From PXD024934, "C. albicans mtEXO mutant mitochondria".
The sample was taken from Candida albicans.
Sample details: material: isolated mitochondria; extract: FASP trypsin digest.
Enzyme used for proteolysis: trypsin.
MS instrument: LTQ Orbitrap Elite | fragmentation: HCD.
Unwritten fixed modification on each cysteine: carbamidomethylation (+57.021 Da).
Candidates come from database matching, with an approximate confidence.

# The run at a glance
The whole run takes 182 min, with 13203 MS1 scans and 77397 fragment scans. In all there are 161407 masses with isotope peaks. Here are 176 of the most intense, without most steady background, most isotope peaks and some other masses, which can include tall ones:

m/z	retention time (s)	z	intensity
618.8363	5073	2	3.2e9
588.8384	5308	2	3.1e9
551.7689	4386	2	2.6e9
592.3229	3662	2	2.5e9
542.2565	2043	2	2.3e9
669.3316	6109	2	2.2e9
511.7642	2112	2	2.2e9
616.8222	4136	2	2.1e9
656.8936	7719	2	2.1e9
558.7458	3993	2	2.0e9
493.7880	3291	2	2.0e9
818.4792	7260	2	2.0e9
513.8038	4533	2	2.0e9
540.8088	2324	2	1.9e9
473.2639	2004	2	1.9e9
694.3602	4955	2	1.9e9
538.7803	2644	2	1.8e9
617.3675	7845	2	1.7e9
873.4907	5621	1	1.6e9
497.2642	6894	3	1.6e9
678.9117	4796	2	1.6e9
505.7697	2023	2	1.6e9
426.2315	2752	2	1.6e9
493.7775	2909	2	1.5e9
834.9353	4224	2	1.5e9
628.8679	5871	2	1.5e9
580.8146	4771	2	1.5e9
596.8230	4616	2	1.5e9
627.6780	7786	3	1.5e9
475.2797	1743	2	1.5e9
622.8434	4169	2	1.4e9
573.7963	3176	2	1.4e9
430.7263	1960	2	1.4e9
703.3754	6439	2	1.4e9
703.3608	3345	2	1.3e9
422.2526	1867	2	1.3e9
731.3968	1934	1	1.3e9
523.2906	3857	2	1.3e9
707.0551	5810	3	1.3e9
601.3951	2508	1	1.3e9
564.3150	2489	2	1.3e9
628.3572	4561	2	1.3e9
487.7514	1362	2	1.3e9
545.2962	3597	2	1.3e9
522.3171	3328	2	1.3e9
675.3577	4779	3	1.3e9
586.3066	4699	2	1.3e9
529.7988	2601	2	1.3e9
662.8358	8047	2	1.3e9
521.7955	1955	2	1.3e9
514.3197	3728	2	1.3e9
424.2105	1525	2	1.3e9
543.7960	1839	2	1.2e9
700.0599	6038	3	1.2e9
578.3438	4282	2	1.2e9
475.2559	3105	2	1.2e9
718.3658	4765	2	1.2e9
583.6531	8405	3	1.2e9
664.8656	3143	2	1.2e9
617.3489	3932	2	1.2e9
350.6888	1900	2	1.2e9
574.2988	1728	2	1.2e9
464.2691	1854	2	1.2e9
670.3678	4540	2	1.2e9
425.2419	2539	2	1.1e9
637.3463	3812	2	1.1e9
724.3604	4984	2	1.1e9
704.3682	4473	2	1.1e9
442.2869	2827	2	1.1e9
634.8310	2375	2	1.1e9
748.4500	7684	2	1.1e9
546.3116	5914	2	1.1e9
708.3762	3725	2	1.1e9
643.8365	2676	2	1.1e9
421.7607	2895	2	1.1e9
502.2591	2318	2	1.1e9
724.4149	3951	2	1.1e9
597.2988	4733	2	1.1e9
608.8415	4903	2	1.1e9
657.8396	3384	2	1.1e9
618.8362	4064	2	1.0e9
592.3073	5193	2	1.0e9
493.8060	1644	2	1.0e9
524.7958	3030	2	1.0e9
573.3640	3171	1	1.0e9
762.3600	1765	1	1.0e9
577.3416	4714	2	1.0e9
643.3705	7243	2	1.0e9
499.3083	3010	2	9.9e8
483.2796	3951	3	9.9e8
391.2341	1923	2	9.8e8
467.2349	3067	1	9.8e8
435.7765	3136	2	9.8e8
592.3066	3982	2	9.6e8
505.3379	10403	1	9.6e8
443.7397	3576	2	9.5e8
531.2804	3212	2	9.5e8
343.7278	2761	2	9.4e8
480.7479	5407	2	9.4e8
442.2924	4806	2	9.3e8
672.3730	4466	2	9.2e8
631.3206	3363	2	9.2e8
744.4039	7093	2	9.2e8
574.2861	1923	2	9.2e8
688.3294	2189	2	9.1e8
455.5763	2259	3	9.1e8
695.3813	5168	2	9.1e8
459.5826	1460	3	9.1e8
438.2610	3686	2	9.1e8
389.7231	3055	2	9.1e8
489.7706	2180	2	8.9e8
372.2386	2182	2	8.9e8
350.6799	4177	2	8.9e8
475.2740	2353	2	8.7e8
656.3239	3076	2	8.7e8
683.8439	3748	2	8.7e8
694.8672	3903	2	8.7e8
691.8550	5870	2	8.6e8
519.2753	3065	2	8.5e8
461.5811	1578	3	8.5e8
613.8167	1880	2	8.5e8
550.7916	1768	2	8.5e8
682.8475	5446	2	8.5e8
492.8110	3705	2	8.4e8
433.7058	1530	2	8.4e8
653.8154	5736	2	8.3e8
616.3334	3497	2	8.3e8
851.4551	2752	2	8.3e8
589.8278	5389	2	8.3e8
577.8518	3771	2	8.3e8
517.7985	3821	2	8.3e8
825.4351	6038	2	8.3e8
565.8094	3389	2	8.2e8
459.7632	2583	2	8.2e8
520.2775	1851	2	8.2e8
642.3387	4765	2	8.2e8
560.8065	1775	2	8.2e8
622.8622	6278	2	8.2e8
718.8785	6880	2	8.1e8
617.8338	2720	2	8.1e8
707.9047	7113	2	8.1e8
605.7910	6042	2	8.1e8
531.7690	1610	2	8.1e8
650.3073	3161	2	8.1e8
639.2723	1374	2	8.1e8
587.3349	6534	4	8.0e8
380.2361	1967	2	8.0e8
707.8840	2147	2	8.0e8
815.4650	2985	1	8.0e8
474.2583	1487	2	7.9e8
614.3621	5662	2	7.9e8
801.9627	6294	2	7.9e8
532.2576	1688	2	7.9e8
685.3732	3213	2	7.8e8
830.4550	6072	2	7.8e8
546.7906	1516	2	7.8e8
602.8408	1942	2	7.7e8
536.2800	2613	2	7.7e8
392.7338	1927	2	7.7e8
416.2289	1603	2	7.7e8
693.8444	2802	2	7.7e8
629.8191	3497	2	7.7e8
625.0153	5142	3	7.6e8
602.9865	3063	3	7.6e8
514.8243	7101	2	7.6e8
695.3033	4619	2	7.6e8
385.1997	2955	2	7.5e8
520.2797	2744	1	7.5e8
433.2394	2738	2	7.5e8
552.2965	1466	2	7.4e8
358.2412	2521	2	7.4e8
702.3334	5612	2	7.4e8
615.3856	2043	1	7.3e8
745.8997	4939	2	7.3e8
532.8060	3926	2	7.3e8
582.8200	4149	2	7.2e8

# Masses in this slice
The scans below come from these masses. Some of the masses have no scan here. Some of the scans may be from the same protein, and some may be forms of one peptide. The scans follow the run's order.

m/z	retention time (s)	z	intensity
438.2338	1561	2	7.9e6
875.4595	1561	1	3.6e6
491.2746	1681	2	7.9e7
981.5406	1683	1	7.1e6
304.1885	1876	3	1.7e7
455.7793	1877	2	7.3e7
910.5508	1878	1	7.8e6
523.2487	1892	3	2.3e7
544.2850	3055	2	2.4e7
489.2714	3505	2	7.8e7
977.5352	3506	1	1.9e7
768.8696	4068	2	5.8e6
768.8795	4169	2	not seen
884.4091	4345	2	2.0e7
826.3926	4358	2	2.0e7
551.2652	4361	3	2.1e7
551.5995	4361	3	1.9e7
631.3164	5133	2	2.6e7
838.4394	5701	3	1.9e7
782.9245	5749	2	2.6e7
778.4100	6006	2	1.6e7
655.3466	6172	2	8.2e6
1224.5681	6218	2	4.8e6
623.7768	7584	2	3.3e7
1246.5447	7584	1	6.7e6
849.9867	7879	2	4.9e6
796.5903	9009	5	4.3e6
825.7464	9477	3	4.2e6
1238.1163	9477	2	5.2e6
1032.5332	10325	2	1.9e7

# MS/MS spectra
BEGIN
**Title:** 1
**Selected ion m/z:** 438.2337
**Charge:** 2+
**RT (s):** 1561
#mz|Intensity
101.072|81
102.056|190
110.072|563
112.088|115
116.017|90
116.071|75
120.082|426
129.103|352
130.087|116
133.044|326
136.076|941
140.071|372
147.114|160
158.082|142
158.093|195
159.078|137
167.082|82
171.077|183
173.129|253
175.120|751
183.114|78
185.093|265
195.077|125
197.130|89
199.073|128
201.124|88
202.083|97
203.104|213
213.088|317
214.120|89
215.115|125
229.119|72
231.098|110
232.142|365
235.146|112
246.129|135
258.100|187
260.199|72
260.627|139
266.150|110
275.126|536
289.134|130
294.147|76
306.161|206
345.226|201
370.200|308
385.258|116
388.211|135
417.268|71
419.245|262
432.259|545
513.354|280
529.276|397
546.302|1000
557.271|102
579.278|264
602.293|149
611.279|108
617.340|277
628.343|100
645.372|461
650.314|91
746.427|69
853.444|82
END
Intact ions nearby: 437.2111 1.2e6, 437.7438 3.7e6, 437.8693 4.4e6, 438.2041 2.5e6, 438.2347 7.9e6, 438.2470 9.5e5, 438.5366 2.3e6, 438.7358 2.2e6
Peptide call: ETVNSLGR
Confidence: 99%
Protein: Amino acid transporter transmembrane domain-containing protein (CAALFM_C700230WA, A0A1D8PQK4)
Fragment matches:
| m/z | ion |
|---|---|
| 102.056 | a1 |
| 112.088 | imm. R-17 |
| 158.093 | y1-17 |
| 175.120 | y1 |
| 203.104 | a2 |
| 213.088 | b2-18 |
| 215.115 | y2-17 |
| 231.098 | b2 |
| 232.142 | y2 |
| 345.226 | y3 |
| 432.259 | y4 |
| 529.276 | y5-17 |
| 546.302 | y5 |
| 628.343 | y6-17 |
| 645.372 | y6 |
| 746.427 | y7 |
Another precursor seems to contribute: HHICNACLMR (3+), giving b2 275.126, y2 306.161, b3 388.211, y3 419.245, y4 579.278, y5 650.314

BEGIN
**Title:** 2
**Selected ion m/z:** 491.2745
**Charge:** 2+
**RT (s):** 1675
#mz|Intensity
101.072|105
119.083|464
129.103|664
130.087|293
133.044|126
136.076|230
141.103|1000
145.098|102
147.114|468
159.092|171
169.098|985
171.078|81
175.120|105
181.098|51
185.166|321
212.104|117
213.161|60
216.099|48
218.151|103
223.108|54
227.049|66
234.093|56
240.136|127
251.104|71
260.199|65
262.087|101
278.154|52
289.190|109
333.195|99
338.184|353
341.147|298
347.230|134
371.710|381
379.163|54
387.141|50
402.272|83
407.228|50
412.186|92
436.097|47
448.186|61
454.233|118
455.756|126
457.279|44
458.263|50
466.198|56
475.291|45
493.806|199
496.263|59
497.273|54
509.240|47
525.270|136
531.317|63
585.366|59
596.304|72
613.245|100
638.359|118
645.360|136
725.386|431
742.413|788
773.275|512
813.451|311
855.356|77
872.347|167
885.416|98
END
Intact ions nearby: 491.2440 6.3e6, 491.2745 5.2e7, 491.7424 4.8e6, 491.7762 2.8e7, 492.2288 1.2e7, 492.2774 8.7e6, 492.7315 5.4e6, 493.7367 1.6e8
Peptide call: APAPNEIAAK
Confidence: 99%
Protein: Mitochondrial fission process protein 1 (CAALFM_CR05450CA, A0A1D8PT01)
Fragment matches:
| m/z | ion |
|---|---|
| 129.103 | y1-18 |
| 130.087 | y1-17 |
| 141.103 | a2 |
| 147.114 | y1 |
| 169.098 | b2 |
| 212.104 | internal-PN |
| 218.151 | y2 |
| 240.136 | b3 |
| 289.190 | y3 |
| 341.147 | internal-PNE |
| 371.710 | y7(2+) |
| 402.272 | y4 |
| 407.228 | y8(2+) |
| 412.186 | internal-APNE |
| 454.233 | internal-PNEI |
| 455.756 | y9(2+) |
| 509.240 | internal-PAPNE |
| 525.270 | internal-PNEIA |
| 531.317 | y5 |
| 596.304 | internal-PNEIAA |
| 645.360 | y6 |
| 725.386 | y7-17 |
| 742.413 | y7 |
| 813.451 | y8 |

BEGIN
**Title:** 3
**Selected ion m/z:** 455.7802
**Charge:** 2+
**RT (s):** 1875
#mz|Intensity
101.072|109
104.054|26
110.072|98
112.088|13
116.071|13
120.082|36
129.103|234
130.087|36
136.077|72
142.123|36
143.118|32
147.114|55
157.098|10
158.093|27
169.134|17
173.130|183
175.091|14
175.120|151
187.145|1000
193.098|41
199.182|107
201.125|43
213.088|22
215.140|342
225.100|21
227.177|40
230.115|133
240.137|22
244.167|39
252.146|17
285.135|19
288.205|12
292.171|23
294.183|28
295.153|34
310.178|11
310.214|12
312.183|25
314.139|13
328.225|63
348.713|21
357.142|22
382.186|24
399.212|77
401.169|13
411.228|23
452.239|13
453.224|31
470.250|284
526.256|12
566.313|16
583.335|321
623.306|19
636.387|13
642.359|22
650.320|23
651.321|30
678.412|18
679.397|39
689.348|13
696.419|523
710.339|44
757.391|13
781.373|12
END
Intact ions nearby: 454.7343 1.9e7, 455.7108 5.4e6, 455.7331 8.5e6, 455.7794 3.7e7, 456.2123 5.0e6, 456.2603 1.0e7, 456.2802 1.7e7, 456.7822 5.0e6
Peptide call: TILLASHR
Confidence: 99%
Protein: Mitochondrial fission process protein 1 (CAALFM_CR05450CA, A0A1D8PT01)
Fragment matches:
| m/z | ion |
|---|---|
| 110.072 | imm. H |
| 112.088 | imm. R-17 |
| 158.093 | y1-17 |
| 175.120 | y1 |
| 187.145 | a2 |
| 199.182 | internal-IL-28 |
| 215.140 | b2 |
| 225.100 | internal-SH |
| 227.177 | internal-IL |
| 292.171 | y5(2+) |
| 295.153 | y2-17 |
| 310.214 | b3-18 |
| 312.183 | y2 |
| 328.225 | b3 |
| 348.713 | y6(2+) |
| 382.186 | y3-17 |
| 399.212 | y3 |
| 452.239 | y4-18 |
| 453.224 | y4-17 |
| 470.250 | y4 |
| 566.313 | y5-17 |
| 583.335 | y5 |
| 678.412 | y6-18 |
| 679.397 | y6-17 |
| 696.419 | y6 |

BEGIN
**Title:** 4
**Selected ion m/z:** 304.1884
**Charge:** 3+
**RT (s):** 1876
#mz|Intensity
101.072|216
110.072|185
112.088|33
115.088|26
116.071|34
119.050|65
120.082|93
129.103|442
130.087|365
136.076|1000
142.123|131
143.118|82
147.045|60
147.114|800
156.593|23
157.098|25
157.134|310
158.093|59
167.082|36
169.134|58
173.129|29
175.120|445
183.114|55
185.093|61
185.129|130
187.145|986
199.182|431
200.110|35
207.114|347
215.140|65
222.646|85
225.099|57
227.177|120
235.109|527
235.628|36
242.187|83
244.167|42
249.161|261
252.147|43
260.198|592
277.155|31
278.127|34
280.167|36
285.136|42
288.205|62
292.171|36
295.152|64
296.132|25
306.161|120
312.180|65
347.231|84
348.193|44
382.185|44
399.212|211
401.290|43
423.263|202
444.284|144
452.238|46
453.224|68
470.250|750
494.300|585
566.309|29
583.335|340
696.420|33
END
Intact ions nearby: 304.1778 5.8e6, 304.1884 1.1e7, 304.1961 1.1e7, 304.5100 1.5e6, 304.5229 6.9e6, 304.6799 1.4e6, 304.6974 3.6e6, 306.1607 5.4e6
Same neutral mass as scan 3, at another charge and at about the same time. Recurring here: that scan's b2, y1, y2, y3, y4, y5, y5(2+) and y6.
Peptide call: TILLASHR
Confidence: 99%
Protein: Mitochondrial fission process protein 1 (CAALFM_CR05450CA, A0A1D8PT01)
Fragment matches:
| m/z | ion |
|---|---|
| 110.072 | imm. H |
| 112.088 | imm. R-17 |
| 156.593 | y2(2+) |
| 158.093 | y1-17 |
| 175.120 | y1 |
| 187.145 | a2 |
| 200.110 | y3(2+) |
| 215.140 | b2 |
| 235.628 | y4(2+) |
| 292.171 | y5(2+) |
| 295.152 | y2-17 |
| 312.180 | y2 |
| 382.185 | y3-17 |
| 399.212 | y3 |
| 452.238 | y4-18 |
| 453.224 | y4-17 |
| 470.250 | y4 |
| 566.309 | y5-17 |
| 583.335 | y5 |
| 696.420 | y6 |

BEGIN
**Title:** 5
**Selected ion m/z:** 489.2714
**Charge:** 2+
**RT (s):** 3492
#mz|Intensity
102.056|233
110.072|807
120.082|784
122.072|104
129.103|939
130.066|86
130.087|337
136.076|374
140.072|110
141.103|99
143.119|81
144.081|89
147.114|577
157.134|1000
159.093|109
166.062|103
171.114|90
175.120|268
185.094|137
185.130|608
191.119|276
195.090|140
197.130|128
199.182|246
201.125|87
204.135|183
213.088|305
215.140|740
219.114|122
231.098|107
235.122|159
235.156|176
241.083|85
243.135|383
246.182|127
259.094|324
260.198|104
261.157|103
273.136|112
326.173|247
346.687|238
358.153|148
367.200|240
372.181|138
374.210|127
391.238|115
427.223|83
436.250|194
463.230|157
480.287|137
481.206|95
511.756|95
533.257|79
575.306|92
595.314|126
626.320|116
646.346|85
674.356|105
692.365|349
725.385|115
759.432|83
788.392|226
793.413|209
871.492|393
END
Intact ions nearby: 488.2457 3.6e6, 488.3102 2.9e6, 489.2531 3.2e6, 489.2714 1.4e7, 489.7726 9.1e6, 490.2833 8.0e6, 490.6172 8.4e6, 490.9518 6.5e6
Peptide call: ALTPDLYGK
Confidence: 99%
Protein: Van1p (VAN1, A0A1D8PKT1)
Fragment matches:
| m/z | ion |
|---|---|
| 129.103 | y1-18 |
| 130.087 | y1-17 |
| 136.076 | imm. Y |
| 147.114 | y1 |
| 157.134 | a2 |
| 185.130 | b2 |
| 204.135 | y2 |
| 326.173 | internal-PDL |
| 346.687 | y6(2+) |
| 367.200 | y3 |
| 427.223 | internal-LTPD |
| 480.287 | y4 |
| 595.314 | y5 |
| 674.356 | y6-18 |
| 692.365 | y6 |
| 793.413 | y7 |

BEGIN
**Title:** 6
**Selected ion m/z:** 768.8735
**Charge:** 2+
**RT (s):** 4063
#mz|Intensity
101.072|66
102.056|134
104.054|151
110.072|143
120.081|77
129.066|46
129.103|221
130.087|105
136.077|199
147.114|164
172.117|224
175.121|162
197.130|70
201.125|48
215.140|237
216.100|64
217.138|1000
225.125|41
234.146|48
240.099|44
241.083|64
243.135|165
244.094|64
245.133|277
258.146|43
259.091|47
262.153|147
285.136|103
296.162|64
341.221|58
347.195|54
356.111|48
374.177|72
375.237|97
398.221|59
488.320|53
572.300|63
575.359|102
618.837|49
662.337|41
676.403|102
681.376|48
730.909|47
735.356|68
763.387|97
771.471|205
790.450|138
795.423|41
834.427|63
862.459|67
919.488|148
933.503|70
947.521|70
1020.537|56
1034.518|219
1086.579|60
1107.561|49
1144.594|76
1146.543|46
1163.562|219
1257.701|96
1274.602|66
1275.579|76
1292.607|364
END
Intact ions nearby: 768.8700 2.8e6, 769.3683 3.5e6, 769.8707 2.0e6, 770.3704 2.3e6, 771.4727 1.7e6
Peptide call: MIEEDENTSLLSR
Confidence: 90%
Protein: Amino acid transporter transmembrane domain-containing protein (CAALFM_C700230WA, A0A1D8PQK4)
Fragment matches:
| m/z | ion |
|---|---|
| 102.056 | imm. E |
| 104.054 | imm. M |
| 175.121 | y1 |
| 201.125 | internal-SL |
| 215.140 | internal-IE-28 |
| 216.100 | internal-NT |
| 217.138 | a2 |
| 225.125 | internal-IE-18 |
| 243.135 | internal-IE |
| 244.094 | internal-EN |
| 245.133 | b2 |
| 262.153 | y2 |
| 374.177 | b3 |
| 375.237 | y3 |
| 488.320 | y4 |
| 575.359 | y5 |
| 676.403 | y6 |
| 790.450 | y7 |
| 919.488 | y8 |
| 1034.518 | y9 |
| 1146.543 | y10-17 |
| 1163.562 | y10 |
| 1274.602 | y11-18 |
| 1275.579 | b11 |
| 1292.607 | y11 |

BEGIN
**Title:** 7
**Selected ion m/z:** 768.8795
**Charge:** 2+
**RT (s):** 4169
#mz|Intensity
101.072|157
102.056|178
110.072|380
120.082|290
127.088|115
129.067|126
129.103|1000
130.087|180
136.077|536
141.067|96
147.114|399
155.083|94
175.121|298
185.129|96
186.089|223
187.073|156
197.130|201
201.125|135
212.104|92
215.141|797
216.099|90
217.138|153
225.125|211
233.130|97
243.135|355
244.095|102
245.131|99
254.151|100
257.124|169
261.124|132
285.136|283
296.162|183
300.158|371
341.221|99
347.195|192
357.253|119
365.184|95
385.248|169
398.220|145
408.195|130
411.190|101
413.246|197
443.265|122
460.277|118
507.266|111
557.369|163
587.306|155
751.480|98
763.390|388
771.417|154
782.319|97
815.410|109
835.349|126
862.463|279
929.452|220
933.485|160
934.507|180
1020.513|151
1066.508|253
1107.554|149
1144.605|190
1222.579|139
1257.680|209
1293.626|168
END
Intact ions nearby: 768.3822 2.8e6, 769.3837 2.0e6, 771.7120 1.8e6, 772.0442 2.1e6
Peptide call: GPNSLHNFASSFTR at M+2
Confidence: 65%
Protein: Amino acid transporter transmembrane domain-containing protein (CAALFM_C700230WA, A0A1D8PQK4), if the peptide is right
Fragment matches:
| m/z | ion |
|---|---|
| 110.072 | imm. H |
| 120.082 | imm. F |
| 127.088 | a2 |
| 155.083 | b2 |
| 175.121 | y1 |
| 815.410 | y7 |
| 929.452 | y8 |
| 1066.508 | y9 |

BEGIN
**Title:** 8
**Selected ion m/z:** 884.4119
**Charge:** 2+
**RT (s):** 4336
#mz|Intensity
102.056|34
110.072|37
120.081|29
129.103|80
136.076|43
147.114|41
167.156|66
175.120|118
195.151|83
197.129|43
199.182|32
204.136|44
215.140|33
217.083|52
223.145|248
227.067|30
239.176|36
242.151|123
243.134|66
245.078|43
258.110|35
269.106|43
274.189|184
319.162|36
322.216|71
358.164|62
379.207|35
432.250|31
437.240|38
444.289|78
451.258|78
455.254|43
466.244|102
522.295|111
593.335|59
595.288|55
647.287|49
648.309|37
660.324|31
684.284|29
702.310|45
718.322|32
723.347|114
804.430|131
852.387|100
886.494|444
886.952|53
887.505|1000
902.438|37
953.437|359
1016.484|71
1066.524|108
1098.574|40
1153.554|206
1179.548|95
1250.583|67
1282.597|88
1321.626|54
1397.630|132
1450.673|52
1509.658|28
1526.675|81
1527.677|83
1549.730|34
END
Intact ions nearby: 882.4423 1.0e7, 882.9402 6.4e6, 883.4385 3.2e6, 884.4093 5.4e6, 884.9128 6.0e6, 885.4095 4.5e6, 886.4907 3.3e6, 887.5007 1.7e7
Peptide call: GAIEDESITEQESGFR
Confidence: 99%
Protein: Mitochondrial fission process protein 1 (CAALFM_CR05450CA, A0A1D8PT01)
Fragment matches:
| m/z | ion |
|---|---|
| 102.056 | imm. E |
| 120.081 | imm. F |
| 175.120 | y1 |
| 242.151 | b3 |
| 358.164 | internal-IED |
| 379.207 | y3 |
| 466.244 | y4 |
| 595.288 | y5 |
| 684.284 | b7-18 |
| 723.347 | y6 |
| 852.387 | y7 |
| 953.437 | y8 |
| 1066.524 | y9 |
| 1153.554 | y10 |
| 1282.597 | y11 |
| 1397.630 | y12 |
| 1526.675 | y13 |
| 1527.677 | y13 iso1 |

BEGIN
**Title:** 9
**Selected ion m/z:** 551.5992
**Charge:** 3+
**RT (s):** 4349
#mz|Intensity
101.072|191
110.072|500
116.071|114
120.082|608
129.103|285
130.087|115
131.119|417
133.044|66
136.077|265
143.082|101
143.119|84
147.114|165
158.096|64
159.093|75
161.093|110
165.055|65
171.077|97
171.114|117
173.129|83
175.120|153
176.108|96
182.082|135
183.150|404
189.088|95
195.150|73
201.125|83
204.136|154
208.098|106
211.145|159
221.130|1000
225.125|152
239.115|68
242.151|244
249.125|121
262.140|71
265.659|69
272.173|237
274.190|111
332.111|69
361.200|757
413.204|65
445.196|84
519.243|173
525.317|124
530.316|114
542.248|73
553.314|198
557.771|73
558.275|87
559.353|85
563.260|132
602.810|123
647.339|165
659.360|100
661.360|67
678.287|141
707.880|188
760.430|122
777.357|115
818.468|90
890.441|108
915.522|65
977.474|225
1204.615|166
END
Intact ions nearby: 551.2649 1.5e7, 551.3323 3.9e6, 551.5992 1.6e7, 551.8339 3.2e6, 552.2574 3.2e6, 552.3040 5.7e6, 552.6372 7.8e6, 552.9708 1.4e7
Peptide call: TFTSTHSLVDSDWR at M+1
Confidence: 99%
Protein: Mitochondrial fission process protein 1 (CAALFM_CR05450CA, A0A1D8PT01)
Fragment matches:
| m/z | ion |
|---|---|
| 110.072 | imm. H |
| 120.082 | imm. F |
| 159.093 | imm. W |
| 175.120 | y1 |
| 221.130 | a2 |
| 249.125 | b2 |
| 361.200 | y2 |
| 557.771 | y9(2+) |
| 558.275 | y9(2+) iso1 |
| 563.260 | y4 |
| 678.287 | y5 |
| 777.357 | y6 |
| 890.441 | y7 |
| 977.474 | y8 |

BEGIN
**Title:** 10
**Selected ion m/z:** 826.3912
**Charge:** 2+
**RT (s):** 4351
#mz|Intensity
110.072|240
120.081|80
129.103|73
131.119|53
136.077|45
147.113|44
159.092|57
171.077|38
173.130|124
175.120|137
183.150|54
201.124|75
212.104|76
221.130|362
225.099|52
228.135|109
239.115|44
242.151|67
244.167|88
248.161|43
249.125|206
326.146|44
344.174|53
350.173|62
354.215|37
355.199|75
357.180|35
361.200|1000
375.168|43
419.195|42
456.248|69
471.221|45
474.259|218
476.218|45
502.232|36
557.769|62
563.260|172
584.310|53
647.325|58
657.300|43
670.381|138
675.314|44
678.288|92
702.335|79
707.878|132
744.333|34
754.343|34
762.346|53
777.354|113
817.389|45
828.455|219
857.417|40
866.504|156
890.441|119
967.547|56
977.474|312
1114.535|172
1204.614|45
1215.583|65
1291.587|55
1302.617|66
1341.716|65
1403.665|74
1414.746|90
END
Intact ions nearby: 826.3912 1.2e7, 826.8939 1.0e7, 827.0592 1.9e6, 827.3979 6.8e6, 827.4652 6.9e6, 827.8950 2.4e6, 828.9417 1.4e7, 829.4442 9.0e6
Peptide call: TFTSTHSLVDSDWR
Confidence: 99%
Protein: Mitochondrial fission process protein 1 (CAALFM_CR05450CA, A0A1D8PT01)
Fragment matches:
| m/z | ion |
|---|---|
| 110.072 | imm. H |
| 120.081 | imm. F |
| 159.092 | imm. W |
| 173.130 | internal-SL-28 |
| 175.120 | y1 |
| 201.124 | internal-SL |
| 221.130 | a2 |
| 225.099 | internal-HS |
| 239.115 | internal-TH |
| 249.125 | b2 |
| 326.146 | internal-STH |
| 344.174 | y2-17 |
| 350.173 | b3 |
| 361.200 | y2 |
| 419.195 | b4-18 |
| 557.769 | y9(2+) |
| 563.260 | y4 |
| 657.300 | b6-18 |
| 675.314 | b6 |
| 678.288 | y5 |
| 702.335 | y12(2+) |
| 744.333 | b7-18 |
| 762.346 | b7 |
| 777.354 | y6 |
| 817.389 | prec-18(2+) |
| 857.417 | b8-18 |
| 890.441 | y7 |
| 977.474 | y8 |
| 1114.535 | y9 |
| 1215.583 | y10 |
| 1291.587 | b12 |
| 1302.617 | y11 |
| 1403.665 | y12 |

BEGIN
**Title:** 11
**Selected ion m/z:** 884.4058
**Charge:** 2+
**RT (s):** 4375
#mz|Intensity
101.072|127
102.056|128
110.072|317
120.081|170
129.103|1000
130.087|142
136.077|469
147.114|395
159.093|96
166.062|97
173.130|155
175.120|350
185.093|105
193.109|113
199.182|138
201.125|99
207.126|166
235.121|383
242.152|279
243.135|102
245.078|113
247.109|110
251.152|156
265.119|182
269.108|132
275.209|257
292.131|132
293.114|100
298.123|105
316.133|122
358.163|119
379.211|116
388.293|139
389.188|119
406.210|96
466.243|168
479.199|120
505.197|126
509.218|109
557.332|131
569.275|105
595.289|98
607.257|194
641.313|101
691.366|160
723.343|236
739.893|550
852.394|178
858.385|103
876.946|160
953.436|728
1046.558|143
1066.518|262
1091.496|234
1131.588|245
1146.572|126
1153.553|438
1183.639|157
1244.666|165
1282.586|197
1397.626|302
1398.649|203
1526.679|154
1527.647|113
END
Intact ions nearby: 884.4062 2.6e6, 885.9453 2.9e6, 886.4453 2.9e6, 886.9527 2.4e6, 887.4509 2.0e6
The same precursor as scan 8. Recurring here: that scan's y6, y7, y8, y9, y10, y11, y12 and y13.
Peptide call: GAIEDESITEQESGFR
Confidence: 99%
Protein: Mitochondrial fission process protein 1 (CAALFM_CR05450CA, A0A1D8PT01)
Fragment matches:
| m/z | ion |
|---|---|
| 101.072 | a2 |
| 102.056 | imm. E |
| 120.081 | imm. F |
| 175.120 | y1 |
| 242.152 | b3 |
| 292.131 | internal-SGF |
| 358.163 | internal-IED |
| 379.211 | y3 |
| 466.243 | y4 |
| 595.289 | y5 |
| 723.343 | y6 |
| 852.394 | y7 |
| 953.436 | y8 |
| 1066.518 | y9 |
| 1153.553 | y10 |
| 1282.586 | y11 |
| 1397.626 | y12 |
| 1526.679 | y13 |

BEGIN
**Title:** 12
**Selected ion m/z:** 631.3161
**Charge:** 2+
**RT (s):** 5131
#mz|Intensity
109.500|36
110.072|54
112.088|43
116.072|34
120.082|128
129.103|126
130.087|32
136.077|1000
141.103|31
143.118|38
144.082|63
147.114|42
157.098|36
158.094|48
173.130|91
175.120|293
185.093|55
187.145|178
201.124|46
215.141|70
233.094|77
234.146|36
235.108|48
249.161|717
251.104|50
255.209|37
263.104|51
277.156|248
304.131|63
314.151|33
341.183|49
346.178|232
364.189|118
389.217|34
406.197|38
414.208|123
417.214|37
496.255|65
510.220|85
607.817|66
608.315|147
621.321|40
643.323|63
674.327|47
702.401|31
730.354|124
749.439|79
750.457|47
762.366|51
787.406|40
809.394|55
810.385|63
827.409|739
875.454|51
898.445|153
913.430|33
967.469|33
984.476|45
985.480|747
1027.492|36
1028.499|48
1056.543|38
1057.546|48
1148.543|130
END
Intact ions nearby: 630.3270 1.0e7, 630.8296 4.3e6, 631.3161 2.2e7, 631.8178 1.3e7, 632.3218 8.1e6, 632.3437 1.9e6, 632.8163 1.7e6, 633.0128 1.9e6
Peptide call: IYSAPSFSSFR
Confidence: 99%
Protein: Amino acid transporter transmembrane domain-containing protein (CAALFM_C700230WA, A0A1D8PQK4)
Fragment matches:
| m/z | ion |
|---|---|
| 112.088 | imm. R-17 |
| 120.082 | imm. F |
| 136.077 | imm. Y |
| 157.098 | internal-PS-28 |
| 158.094 | y1-17 |
| 175.120 | y1 |
| 185.093 | internal-PS |
| 233.094 | internal-YS-18 |
| 235.108 | internal-SF |
| 249.161 | a2 |
| 251.104 | internal-YS |
| 277.156 | b2 |
| 346.178 | b3-18 |
| 364.189 | b3 |
| 414.208 | y7(2+) |
| 417.214 | b4-18 |
| 496.255 | y4 |
| 643.323 | y5 |
| 730.354 | y6 |
| 809.394 | y7-18 |
| 810.385 | y7-17 |
| 827.409 | y7 |
| 898.445 | y8 |
| 967.469 | y9-18 |
| 985.480 | y9 |
| 1148.543 | y10 |

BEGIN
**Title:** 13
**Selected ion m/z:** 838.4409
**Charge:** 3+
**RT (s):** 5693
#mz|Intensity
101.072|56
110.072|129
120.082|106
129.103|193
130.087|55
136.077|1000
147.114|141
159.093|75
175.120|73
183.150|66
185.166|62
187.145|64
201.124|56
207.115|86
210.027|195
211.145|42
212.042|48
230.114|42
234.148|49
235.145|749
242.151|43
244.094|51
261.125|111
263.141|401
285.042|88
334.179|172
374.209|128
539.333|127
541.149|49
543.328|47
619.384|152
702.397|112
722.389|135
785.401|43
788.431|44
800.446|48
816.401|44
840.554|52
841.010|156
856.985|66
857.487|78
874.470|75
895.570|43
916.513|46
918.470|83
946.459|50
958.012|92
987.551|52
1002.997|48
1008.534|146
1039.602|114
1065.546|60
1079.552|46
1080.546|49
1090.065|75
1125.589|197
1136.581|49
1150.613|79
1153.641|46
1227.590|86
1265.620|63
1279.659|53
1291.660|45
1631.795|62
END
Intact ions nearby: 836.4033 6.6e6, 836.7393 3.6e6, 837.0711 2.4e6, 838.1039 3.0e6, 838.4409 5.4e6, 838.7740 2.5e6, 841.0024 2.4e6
Peptide call: YVAYTSDIGESFRPVAHPYLVK at M+1
Confidence: 90%
Protein: Mitochondrial fission process protein 1 (CAALFM_CR05450CA, A0A1D8PT01)
Fragment matches:
| m/z | ion |
|---|---|
| 110.072 | imm. H |
| 120.082 | imm. F |
| 129.103 | y1-18 |
| 130.087 | y1-17 |
| 136.077 | imm. Y |
| 147.114 | y1 |
| 235.145 | a2 |
| 261.125 | internal-PY |
| 263.141 | b2 |
| 334.179 | b3 |
| 374.209 | internal-PYL |
| 619.384 | y5 |
| 800.446 | y14(2+) |
| 856.985 | y15(2+) |
| 857.487 | y15(2+) iso1 |
| 958.012 | y17(2+) |
| 1008.534 | y18(2+) |
| 1090.065 | y19(2+) |
| 1125.589 | y20(2+) |

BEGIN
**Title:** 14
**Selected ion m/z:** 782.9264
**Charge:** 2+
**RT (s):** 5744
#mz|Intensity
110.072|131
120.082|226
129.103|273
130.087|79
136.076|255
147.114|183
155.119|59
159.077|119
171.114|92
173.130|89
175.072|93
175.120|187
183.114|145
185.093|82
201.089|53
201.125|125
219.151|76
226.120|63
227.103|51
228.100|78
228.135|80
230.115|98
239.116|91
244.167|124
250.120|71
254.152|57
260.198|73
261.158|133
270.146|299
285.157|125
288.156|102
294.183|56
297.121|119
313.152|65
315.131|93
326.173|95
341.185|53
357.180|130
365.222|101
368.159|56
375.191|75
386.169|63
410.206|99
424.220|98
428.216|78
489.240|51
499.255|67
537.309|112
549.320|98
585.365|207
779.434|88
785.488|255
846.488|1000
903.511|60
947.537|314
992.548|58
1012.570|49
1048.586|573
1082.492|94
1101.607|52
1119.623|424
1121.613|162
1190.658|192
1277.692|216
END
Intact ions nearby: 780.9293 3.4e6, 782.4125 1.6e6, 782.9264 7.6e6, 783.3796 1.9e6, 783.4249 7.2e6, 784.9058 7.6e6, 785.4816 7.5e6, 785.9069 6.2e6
Peptide call: SSISAATTPSIFQVR
Confidence: 99%
Protein: Amino acid transporter transmembrane domain-containing protein (CAALFM_C700230WA, A0A1D8PQK4)
Fragment matches:
| m/z | ion |
|---|---|
| 120.082 | imm. F |
| 159.077 | internal-SA |
| 173.130 | internal-SI-28 |
| 175.072 | b2 |
| 175.120 | y1 |
| 183.114 | internal-SI-18 |
| 185.093 | internal-PS |
| 201.125 | internal-SI |
| 228.135 | internal-QV |
| 230.115 | internal-SAA |
| 270.146 | b3-18 |
| 288.156 | b3 |
| 357.180 | b4-18 |
| 375.191 | b4 |
| 428.216 | b5-18 |
| 499.255 | b6-18 |
| 549.320 | y4 |
| 846.488 | y7 |
| 947.537 | y8 |
| 1048.586 | y9 |
| 1101.607 | y10-18 |
| 1119.623 | y10 |
| 1190.658 | y11 |
| 1277.692 | y12 |

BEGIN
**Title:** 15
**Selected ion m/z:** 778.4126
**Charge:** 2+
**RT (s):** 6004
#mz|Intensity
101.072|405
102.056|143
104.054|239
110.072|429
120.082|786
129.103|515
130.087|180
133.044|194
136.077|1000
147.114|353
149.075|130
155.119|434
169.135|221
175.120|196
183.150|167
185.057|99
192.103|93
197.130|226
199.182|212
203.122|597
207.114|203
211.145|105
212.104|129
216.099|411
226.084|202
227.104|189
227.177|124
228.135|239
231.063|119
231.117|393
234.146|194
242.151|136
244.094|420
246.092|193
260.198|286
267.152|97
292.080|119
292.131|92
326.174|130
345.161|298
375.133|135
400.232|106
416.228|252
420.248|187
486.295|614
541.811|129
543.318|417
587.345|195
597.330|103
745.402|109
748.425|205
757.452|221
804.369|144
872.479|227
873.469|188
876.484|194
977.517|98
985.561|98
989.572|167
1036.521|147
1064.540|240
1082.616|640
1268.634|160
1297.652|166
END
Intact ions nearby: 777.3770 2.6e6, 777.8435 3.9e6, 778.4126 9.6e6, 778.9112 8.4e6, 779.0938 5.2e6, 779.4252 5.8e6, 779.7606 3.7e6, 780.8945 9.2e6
Peptide call: VMNEPLDGLTPEIK
Confidence: 99%
Protein: Carboxypeptidase Y (CPY1, P30574)
Fragment matches:
| m/z | ion |
|---|---|
| 102.056 | imm. E |
| 104.054 | imm. M |
| 129.103 | y1-18 |
| 130.087 | y1-17 |
| 147.114 | y1 |
| 203.122 | a2 |
| 231.117 | b2 |
| 260.198 | y2 |
| 326.174 | internal-PLD |
| 345.161 | b3 |
| 375.133 | internal-MNE |
| 486.295 | y4 |
| 541.811 | y10(2+) |
| 587.345 | y5 |
| 597.330 | y11-18(2+) |
| 757.452 | y7 |
| 872.479 | y8 |
| 985.561 | y9 |
| 1082.616 | y10 |

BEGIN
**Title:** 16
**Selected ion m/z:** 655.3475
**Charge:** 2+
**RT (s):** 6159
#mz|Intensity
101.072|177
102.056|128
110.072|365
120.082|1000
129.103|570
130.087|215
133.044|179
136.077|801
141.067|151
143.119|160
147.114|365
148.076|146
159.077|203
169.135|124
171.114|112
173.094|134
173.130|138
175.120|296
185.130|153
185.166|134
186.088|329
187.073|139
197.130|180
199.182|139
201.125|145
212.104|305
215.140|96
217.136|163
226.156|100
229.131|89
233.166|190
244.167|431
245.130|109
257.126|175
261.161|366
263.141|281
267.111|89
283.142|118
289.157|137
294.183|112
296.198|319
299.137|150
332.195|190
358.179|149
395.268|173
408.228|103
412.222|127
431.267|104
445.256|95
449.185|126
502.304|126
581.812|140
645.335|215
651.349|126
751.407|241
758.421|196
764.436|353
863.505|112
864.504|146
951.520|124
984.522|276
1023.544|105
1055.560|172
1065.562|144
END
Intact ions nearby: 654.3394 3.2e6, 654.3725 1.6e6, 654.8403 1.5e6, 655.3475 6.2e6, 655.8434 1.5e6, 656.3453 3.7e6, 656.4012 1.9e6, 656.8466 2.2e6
Peptide call: FPNSITELNFK
Confidence: 99%
Protein: Carboxypeptidase Y (CPY1, P30574)
Fragment matches:
| m/z | ion |
|---|---|
| 102.056 | imm. E |
| 120.082 | imm. F |
| 129.103 | y1-18 |
| 130.087 | y1-17 |
| 147.114 | y1 |
| 217.136 | a2 |
| 245.130 | b2 |
| 294.183 | y2 |
| 299.137 | internal-PNS |
| 408.228 | y3 |
| 412.222 | internal-PNSI |
| 581.812 | y10(2+) |
| 751.407 | y6 |
| 951.520 | y8 |
| 1065.562 | y9 |

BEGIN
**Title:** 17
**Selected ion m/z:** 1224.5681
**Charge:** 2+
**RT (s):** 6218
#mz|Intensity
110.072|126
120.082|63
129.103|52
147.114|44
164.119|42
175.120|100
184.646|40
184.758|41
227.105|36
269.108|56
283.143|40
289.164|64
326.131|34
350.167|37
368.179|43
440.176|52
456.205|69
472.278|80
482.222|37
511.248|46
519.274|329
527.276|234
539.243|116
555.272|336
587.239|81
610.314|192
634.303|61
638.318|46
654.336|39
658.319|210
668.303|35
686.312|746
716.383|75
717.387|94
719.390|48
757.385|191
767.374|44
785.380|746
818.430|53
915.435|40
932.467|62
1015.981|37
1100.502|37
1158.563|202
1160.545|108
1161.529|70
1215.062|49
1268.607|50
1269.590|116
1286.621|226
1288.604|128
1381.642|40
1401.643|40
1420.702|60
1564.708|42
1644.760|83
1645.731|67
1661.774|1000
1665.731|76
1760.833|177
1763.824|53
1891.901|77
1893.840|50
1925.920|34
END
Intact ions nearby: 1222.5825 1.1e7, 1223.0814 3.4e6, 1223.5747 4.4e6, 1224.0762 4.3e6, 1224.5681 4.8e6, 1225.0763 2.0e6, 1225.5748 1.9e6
Peptide call: VFGGGHMVPYDQPENALDMVNR at M+2
Confidence: 90%
Protein: Carboxypeptidase Y (CPY1, P30574)
Fragment matches:
| m/z | ion |
|---|---|
| 110.072 | imm. H |
| 120.082 | imm. F |
| 175.120 | y1 |
| 227.105 | internal-PE |
| 269.108 | internal-HM |
| 289.164 | y2 |
| 326.131 | internal-GHM |
| 368.179 | internal-HMV |
| 519.274 | y4 |
| 527.276 | a6 |
| 555.272 | b6 |
| 634.303 | y5 |
| 658.319 | a7 |
| 668.303 | b7-18 |
| 686.312 | b7 |
| 757.385 | a8 |
| 767.374 | b8-18 |
| 785.380 | b8 |
| 818.430 | y7 |
| 915.435 | y8-17 |
| 932.467 | y8 |
| 1100.502 | y20(2+) |
| 1158.563 | y10 |
| 1215.062 | prec-17(2+) |
| 1268.607 | y11-18 |
| 1269.590 | y11-17 |
| 1286.621 | y11 |
| 1288.604 | b12 |
| 1401.643 | y12 |
| 1564.708 | y13 |
| 1644.760 | y14-17 |
| 1661.774 | y14 |
| 1760.833 | y15 |
| 1891.901 | y16 |

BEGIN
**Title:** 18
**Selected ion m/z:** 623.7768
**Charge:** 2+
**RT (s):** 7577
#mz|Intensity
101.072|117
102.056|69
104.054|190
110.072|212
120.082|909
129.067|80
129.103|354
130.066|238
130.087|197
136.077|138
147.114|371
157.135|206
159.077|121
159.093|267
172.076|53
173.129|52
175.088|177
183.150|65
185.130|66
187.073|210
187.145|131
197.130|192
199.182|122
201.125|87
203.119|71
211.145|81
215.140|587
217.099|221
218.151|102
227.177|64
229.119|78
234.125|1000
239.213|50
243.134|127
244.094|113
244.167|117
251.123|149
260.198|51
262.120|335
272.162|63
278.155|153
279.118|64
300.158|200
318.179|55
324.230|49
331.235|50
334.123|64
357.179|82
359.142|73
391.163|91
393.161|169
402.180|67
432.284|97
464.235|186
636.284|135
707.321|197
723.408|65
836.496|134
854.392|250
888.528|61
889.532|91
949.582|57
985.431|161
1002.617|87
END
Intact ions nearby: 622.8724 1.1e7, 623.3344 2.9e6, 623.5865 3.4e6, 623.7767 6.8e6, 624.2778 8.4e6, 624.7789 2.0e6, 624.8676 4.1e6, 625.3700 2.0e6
Peptide call: NFMFAGDWMK
Confidence: 99%
Protein: Carboxypeptidase Y (CPY1, P30574)
Fragment matches:
| m/z | ion |
|---|---|
| 101.072 | internal-AG-28 |
| 104.054 | imm. M |
| 120.082 | imm. F |
| 129.067 | internal-AG |
| 129.103 | y1-18 |
| 130.087 | y1-17 |
| 147.114 | y1 |
| 159.093 | imm. W |
| 234.125 | a2 |
| 244.094 | internal-AGD |
| 251.123 | internal-FM-28 |
| 262.120 | b2 |
| 278.155 | y2 |
| 279.118 | internal-FM |
| 391.163 | internal-FAGD |
| 393.161 | b3 |
| 464.235 | y3 |
| 636.284 | y5 |
| 707.321 | y6 |
| 854.392 | y7 |
| 985.431 | y8 |

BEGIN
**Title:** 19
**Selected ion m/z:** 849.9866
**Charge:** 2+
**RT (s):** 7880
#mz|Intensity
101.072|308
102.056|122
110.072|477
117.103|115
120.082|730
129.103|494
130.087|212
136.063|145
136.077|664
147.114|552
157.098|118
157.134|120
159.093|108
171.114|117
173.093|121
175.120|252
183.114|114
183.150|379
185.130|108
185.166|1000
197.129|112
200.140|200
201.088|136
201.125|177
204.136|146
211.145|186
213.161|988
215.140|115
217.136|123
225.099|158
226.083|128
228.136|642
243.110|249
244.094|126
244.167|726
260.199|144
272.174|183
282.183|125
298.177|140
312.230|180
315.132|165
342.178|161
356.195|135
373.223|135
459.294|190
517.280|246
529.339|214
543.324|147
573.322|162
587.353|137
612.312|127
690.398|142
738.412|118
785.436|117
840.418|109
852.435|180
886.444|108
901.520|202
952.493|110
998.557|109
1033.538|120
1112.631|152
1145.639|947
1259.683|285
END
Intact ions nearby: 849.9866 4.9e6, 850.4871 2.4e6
Peptide call: LVVQNPFSNIQQALK
Confidence: 99%
Protein: Carboxypeptidase Y (CPY1, P30574)
Fragment matches:
| m/z | ion |
|---|---|
| 101.072 | imm. Q |
| 120.082 | imm. F |
| 129.103 | y1-18 |
| 130.087 | y1-17 |
| 147.114 | y1 |
| 185.166 | a2 |
| 213.161 | b2 |
| 260.199 | y2 |
| 312.230 | b3 |
| 342.178 | internal-VQN |
| 356.195 | internal-NIQ |
| 459.294 | y4 |
| 573.322 | y10(2+) |
| 587.353 | y5 |
| 901.520 | y8 |
| 1145.639 | y10 |
| 1259.683 | y11 |

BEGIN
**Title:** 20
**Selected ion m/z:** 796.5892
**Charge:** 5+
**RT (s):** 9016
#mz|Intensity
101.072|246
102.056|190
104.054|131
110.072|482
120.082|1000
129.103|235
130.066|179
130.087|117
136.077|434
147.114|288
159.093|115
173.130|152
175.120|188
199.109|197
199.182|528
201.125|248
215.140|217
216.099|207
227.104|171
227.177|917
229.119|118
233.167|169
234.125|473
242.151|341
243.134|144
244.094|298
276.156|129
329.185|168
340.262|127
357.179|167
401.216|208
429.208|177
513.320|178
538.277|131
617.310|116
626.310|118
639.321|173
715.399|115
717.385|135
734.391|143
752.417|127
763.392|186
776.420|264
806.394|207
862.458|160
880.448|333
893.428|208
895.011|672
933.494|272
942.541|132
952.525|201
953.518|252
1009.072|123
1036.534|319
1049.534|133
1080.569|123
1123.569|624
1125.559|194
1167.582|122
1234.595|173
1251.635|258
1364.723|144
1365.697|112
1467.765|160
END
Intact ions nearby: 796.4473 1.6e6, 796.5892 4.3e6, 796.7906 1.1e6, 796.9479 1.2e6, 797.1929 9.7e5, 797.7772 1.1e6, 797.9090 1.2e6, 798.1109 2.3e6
Peptide call: NFPEYANLDFHIAGESYAGHYIPAFASEILTHPER at M+2
Confidence: 50%
Also possible: N(+0.98)FPEYANLDFHIAGESYAGHYIPAFASEILTHPER at M+1 [5%]
Protein: Carboxypeptidase Y (CPY1, P30574), if the peptide is right
Fragment matches (first sequence):
| m/z | ion |
|---|---|
| 102.056 | imm. E |
| 110.072 | imm. H |
| 120.082 | imm. F |
| 136.077 | imm. Y |
| 175.120 | y1 |
| 234.125 | a2 |
| 242.151 | internal-IAG |
| 401.216 | y3 |
| 538.277 | y4 |
| 639.321 | y5 |
| 734.391 | y13(2+) |
| 752.417 | y6 |
| 893.428 | b24(3+) |
| 1467.765 | y13 |

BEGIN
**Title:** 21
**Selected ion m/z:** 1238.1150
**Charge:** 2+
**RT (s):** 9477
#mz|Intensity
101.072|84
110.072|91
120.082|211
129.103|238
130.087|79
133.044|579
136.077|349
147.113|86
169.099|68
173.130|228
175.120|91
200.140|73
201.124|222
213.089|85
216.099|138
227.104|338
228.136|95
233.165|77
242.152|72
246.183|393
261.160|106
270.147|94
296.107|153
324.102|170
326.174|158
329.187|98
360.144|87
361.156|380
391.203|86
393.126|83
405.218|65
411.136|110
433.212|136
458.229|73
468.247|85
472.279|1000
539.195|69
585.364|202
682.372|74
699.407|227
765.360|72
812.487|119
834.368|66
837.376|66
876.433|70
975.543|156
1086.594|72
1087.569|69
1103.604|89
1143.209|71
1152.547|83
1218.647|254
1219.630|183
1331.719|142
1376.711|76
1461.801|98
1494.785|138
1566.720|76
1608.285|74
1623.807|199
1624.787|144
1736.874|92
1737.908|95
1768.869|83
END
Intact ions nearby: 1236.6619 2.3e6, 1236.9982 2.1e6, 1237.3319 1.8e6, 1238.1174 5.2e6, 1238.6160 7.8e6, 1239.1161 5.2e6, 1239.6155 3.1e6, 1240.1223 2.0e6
Peptide call: SLCYSQLEYIDQYLNLPEVK
Confidence: 99%
Protein: Carboxypeptidase Y (CPY1, P30574)
Fragment matches:
| m/z | ion |
|---|---|
| 101.072 | imm. Q |
| 129.103 | y1-18 |
| 130.087 | y1-17 |
| 133.044 | imm. C(cam) |
| 136.077 | imm. Y |
| 147.113 | y1 |
| 173.130 | a2 |
| 200.140 | internal-LN-28 |
| 201.124 | b2 |
| 216.099 | internal-SQ |
| 227.104 | internal-PE |
| 228.136 | internal-LN |
| 242.152 | internal-QL |
| 246.183 | y2 |
| 296.107 | internal-CY-28 |
| 324.102 | internal-CY |
| 326.174 | internal-PEV |
| 361.156 | b3 |
| 393.126 | internal-CYS-18 |
| 405.218 | internal-QYL |
| 411.136 | internal-CYS |
| 458.229 | internal-SQLE |
| 472.279 | y4 |
| 539.195 | internal-CYSQ |
| 585.364 | y5 |
| 682.372 | y6-17 |
| 699.407 | y6 |
| 812.487 | y7 |
| 975.543 | y8 |
| 1086.594 | y9-17 |
| 1103.604 | y9 |
| 1218.647 | y10 |
| 1331.719 | y11 |
| 1494.785 | y12 |
| 1623.807 | y13 |

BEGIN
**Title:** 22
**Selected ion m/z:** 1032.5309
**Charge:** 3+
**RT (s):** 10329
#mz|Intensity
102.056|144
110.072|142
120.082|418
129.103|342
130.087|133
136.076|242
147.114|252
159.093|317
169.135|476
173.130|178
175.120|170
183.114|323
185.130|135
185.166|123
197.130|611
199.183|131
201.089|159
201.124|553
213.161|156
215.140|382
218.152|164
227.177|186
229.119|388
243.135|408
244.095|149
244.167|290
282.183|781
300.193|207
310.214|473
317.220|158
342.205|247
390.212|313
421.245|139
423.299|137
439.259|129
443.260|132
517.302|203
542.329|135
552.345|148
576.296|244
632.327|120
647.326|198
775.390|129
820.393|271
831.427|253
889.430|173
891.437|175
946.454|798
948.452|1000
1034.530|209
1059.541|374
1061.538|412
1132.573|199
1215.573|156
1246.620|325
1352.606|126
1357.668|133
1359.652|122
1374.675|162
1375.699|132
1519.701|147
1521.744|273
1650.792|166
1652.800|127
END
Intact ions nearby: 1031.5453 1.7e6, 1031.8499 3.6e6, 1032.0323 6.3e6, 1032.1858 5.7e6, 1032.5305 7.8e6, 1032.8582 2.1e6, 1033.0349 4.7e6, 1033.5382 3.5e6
Peptide call: ELPVLIYAGDKDFICNWLGNQAWTNR at M+2
Confidence: 90%
Protein: Carboxypeptidase Y (CPY1, P30574)
Fragment matches:
| m/z | ion |
|---|---|
| 102.056 | a1 |
| 120.082 | imm. F |
| 136.076 | imm. Y |
| 159.093 | imm. W |
| 175.120 | y1 |
| 215.140 | a2 |
| 243.135 | b2 |
| 244.095 | internal-AGD |
| 310.214 | internal-LPV |
| 390.212 | y3 |
| 421.245 | b4-18 |
| 423.299 | internal-LPVL |
| 439.259 | b4 |
| 552.345 | b5 |
| 576.296 | y4 |
| 647.326 | y5 |
| 775.390 | y6 |
| 889.430 | y7 |
| 946.454 | y8 |
| 1059.541 | y9 |
| 1359.652 | y11 |
| 1519.701 | y12 |

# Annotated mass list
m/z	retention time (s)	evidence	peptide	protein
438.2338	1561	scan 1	ETVNSLGR	Amino acid transporter transmembrane domain-containing protein (A0A1D8PQK4)
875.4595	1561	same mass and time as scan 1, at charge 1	ETVNSLGR	Amino acid transporter transmembrane domain-containing protein (A0A1D8PQK4)
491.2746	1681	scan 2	APAPNEIAAK	Mitochondrial fission process protein 1 (A0A1D8PT01)
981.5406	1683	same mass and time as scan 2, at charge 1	APAPNEIAAK	Mitochondrial fission process protein 1 (A0A1D8PT01)
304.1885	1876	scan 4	TILLASHR	Mitochondrial fission process protein 1 (A0A1D8PT01)
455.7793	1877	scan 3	TILLASHR	Mitochondrial fission process protein 1 (A0A1D8PT01)
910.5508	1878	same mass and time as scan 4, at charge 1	TILLASHR	Mitochondrial fission process protein 1 (A0A1D8PT01)
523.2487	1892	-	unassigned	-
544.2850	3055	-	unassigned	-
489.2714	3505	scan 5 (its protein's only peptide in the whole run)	ALTPDLYGK	VAN1 (rests on one peptide)
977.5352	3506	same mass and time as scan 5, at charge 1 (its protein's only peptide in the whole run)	ALTPDLYGK	VAN1 (rests on one peptide)
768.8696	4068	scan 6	MIEEDENTSLLSR	Amino acid transporter transmembrane domain-containing protein (A0A1D8PQK4)
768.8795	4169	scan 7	GPNSLHNFASSFTR at M+2 (uncertain)	Amino acid transporter transmembrane domain-containing protein (A0A1D8PQK4), if the peptide is right
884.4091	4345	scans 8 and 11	GAIEDESITEQESGFR	Mitochondrial fission process protein 1 (A0A1D8PT01)
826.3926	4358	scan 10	TFTSTHSLVDSDWR	Mitochondrial fission process protein 1 (A0A1D8PT01)
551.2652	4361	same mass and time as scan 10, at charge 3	TFTSTHSLVDSDWR	Mitochondrial fission process protein 1 (A0A1D8PT01)
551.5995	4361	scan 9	TFTSTHSLVDSDWR at M+1	Mitochondrial fission process protein 1 (A0A1D8PT01)
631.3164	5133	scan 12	IYSAPSFSSFR	Amino acid transporter transmembrane domain-containing protein (A0A1D8PQK4)
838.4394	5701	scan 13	YVAYTSDIGESFRPVAHPYLVK at M+1	Mitochondrial fission process protein 1 (A0A1D8PT01)
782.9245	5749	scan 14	SSISAATTPSIFQVR	Amino acid transporter transmembrane domain-containing protein (A0A1D8PQK4)
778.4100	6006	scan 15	VMNEPLDGLTPEIK	CPY1
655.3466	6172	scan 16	FPNSITELNFK	CPY1
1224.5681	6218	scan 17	VFGGGHMVPYDQPENALDMVNR at M+2	CPY1
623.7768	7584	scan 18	NFMFAGDWMK	CPY1
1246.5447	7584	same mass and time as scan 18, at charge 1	NFMFAGDWMK	CPY1
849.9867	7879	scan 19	LVVQNPFSNIQQALK	CPY1
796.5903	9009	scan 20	NFPEYANLDFHIAGESYAGHYIPAFASEILTHPER at M+2 (only a guess)	CPY1, if the peptide is right
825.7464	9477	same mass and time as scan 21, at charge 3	SLCYSQLEYIDQYLNLPEVK	CPY1
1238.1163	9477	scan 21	SLCYSQLEYIDQYLNLPEVK	CPY1
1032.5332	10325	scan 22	ELPVLIYAGDKDFICNWLGNQAWTNR at M+2	CPY1

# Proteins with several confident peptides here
- Scans 1, 6, 12 and 14: 4 peptides of Amino acid transporter transmembrane domain-containing protein (CAALFM_C700230WA, A0A1D8PQK4). These scans cover residues 1-13, 151-176 and 499-506 of its 588 residues. Scan 7 may belong here too.
- Scans 2, 3, 4, 8, 9, 10, 11 and 13: 5 peptides of Mitochondrial fission process protein 1 (CAALFM_CR05450CA, A0A1D8PT01). These scans cover residues 14-29, 39-68 and 107-130 of its 215 residues.
- Scans 15, 16, 17, 18, 19, 21 and 22: 7 peptides of Carboxypeptidase Y (CPY1, P30574). These scans cover residues 22-36, 66-79, 89-99, 389-408, 428-437, 450-475 and 513-534 of its 542 residues. Scan 20 may belong here too.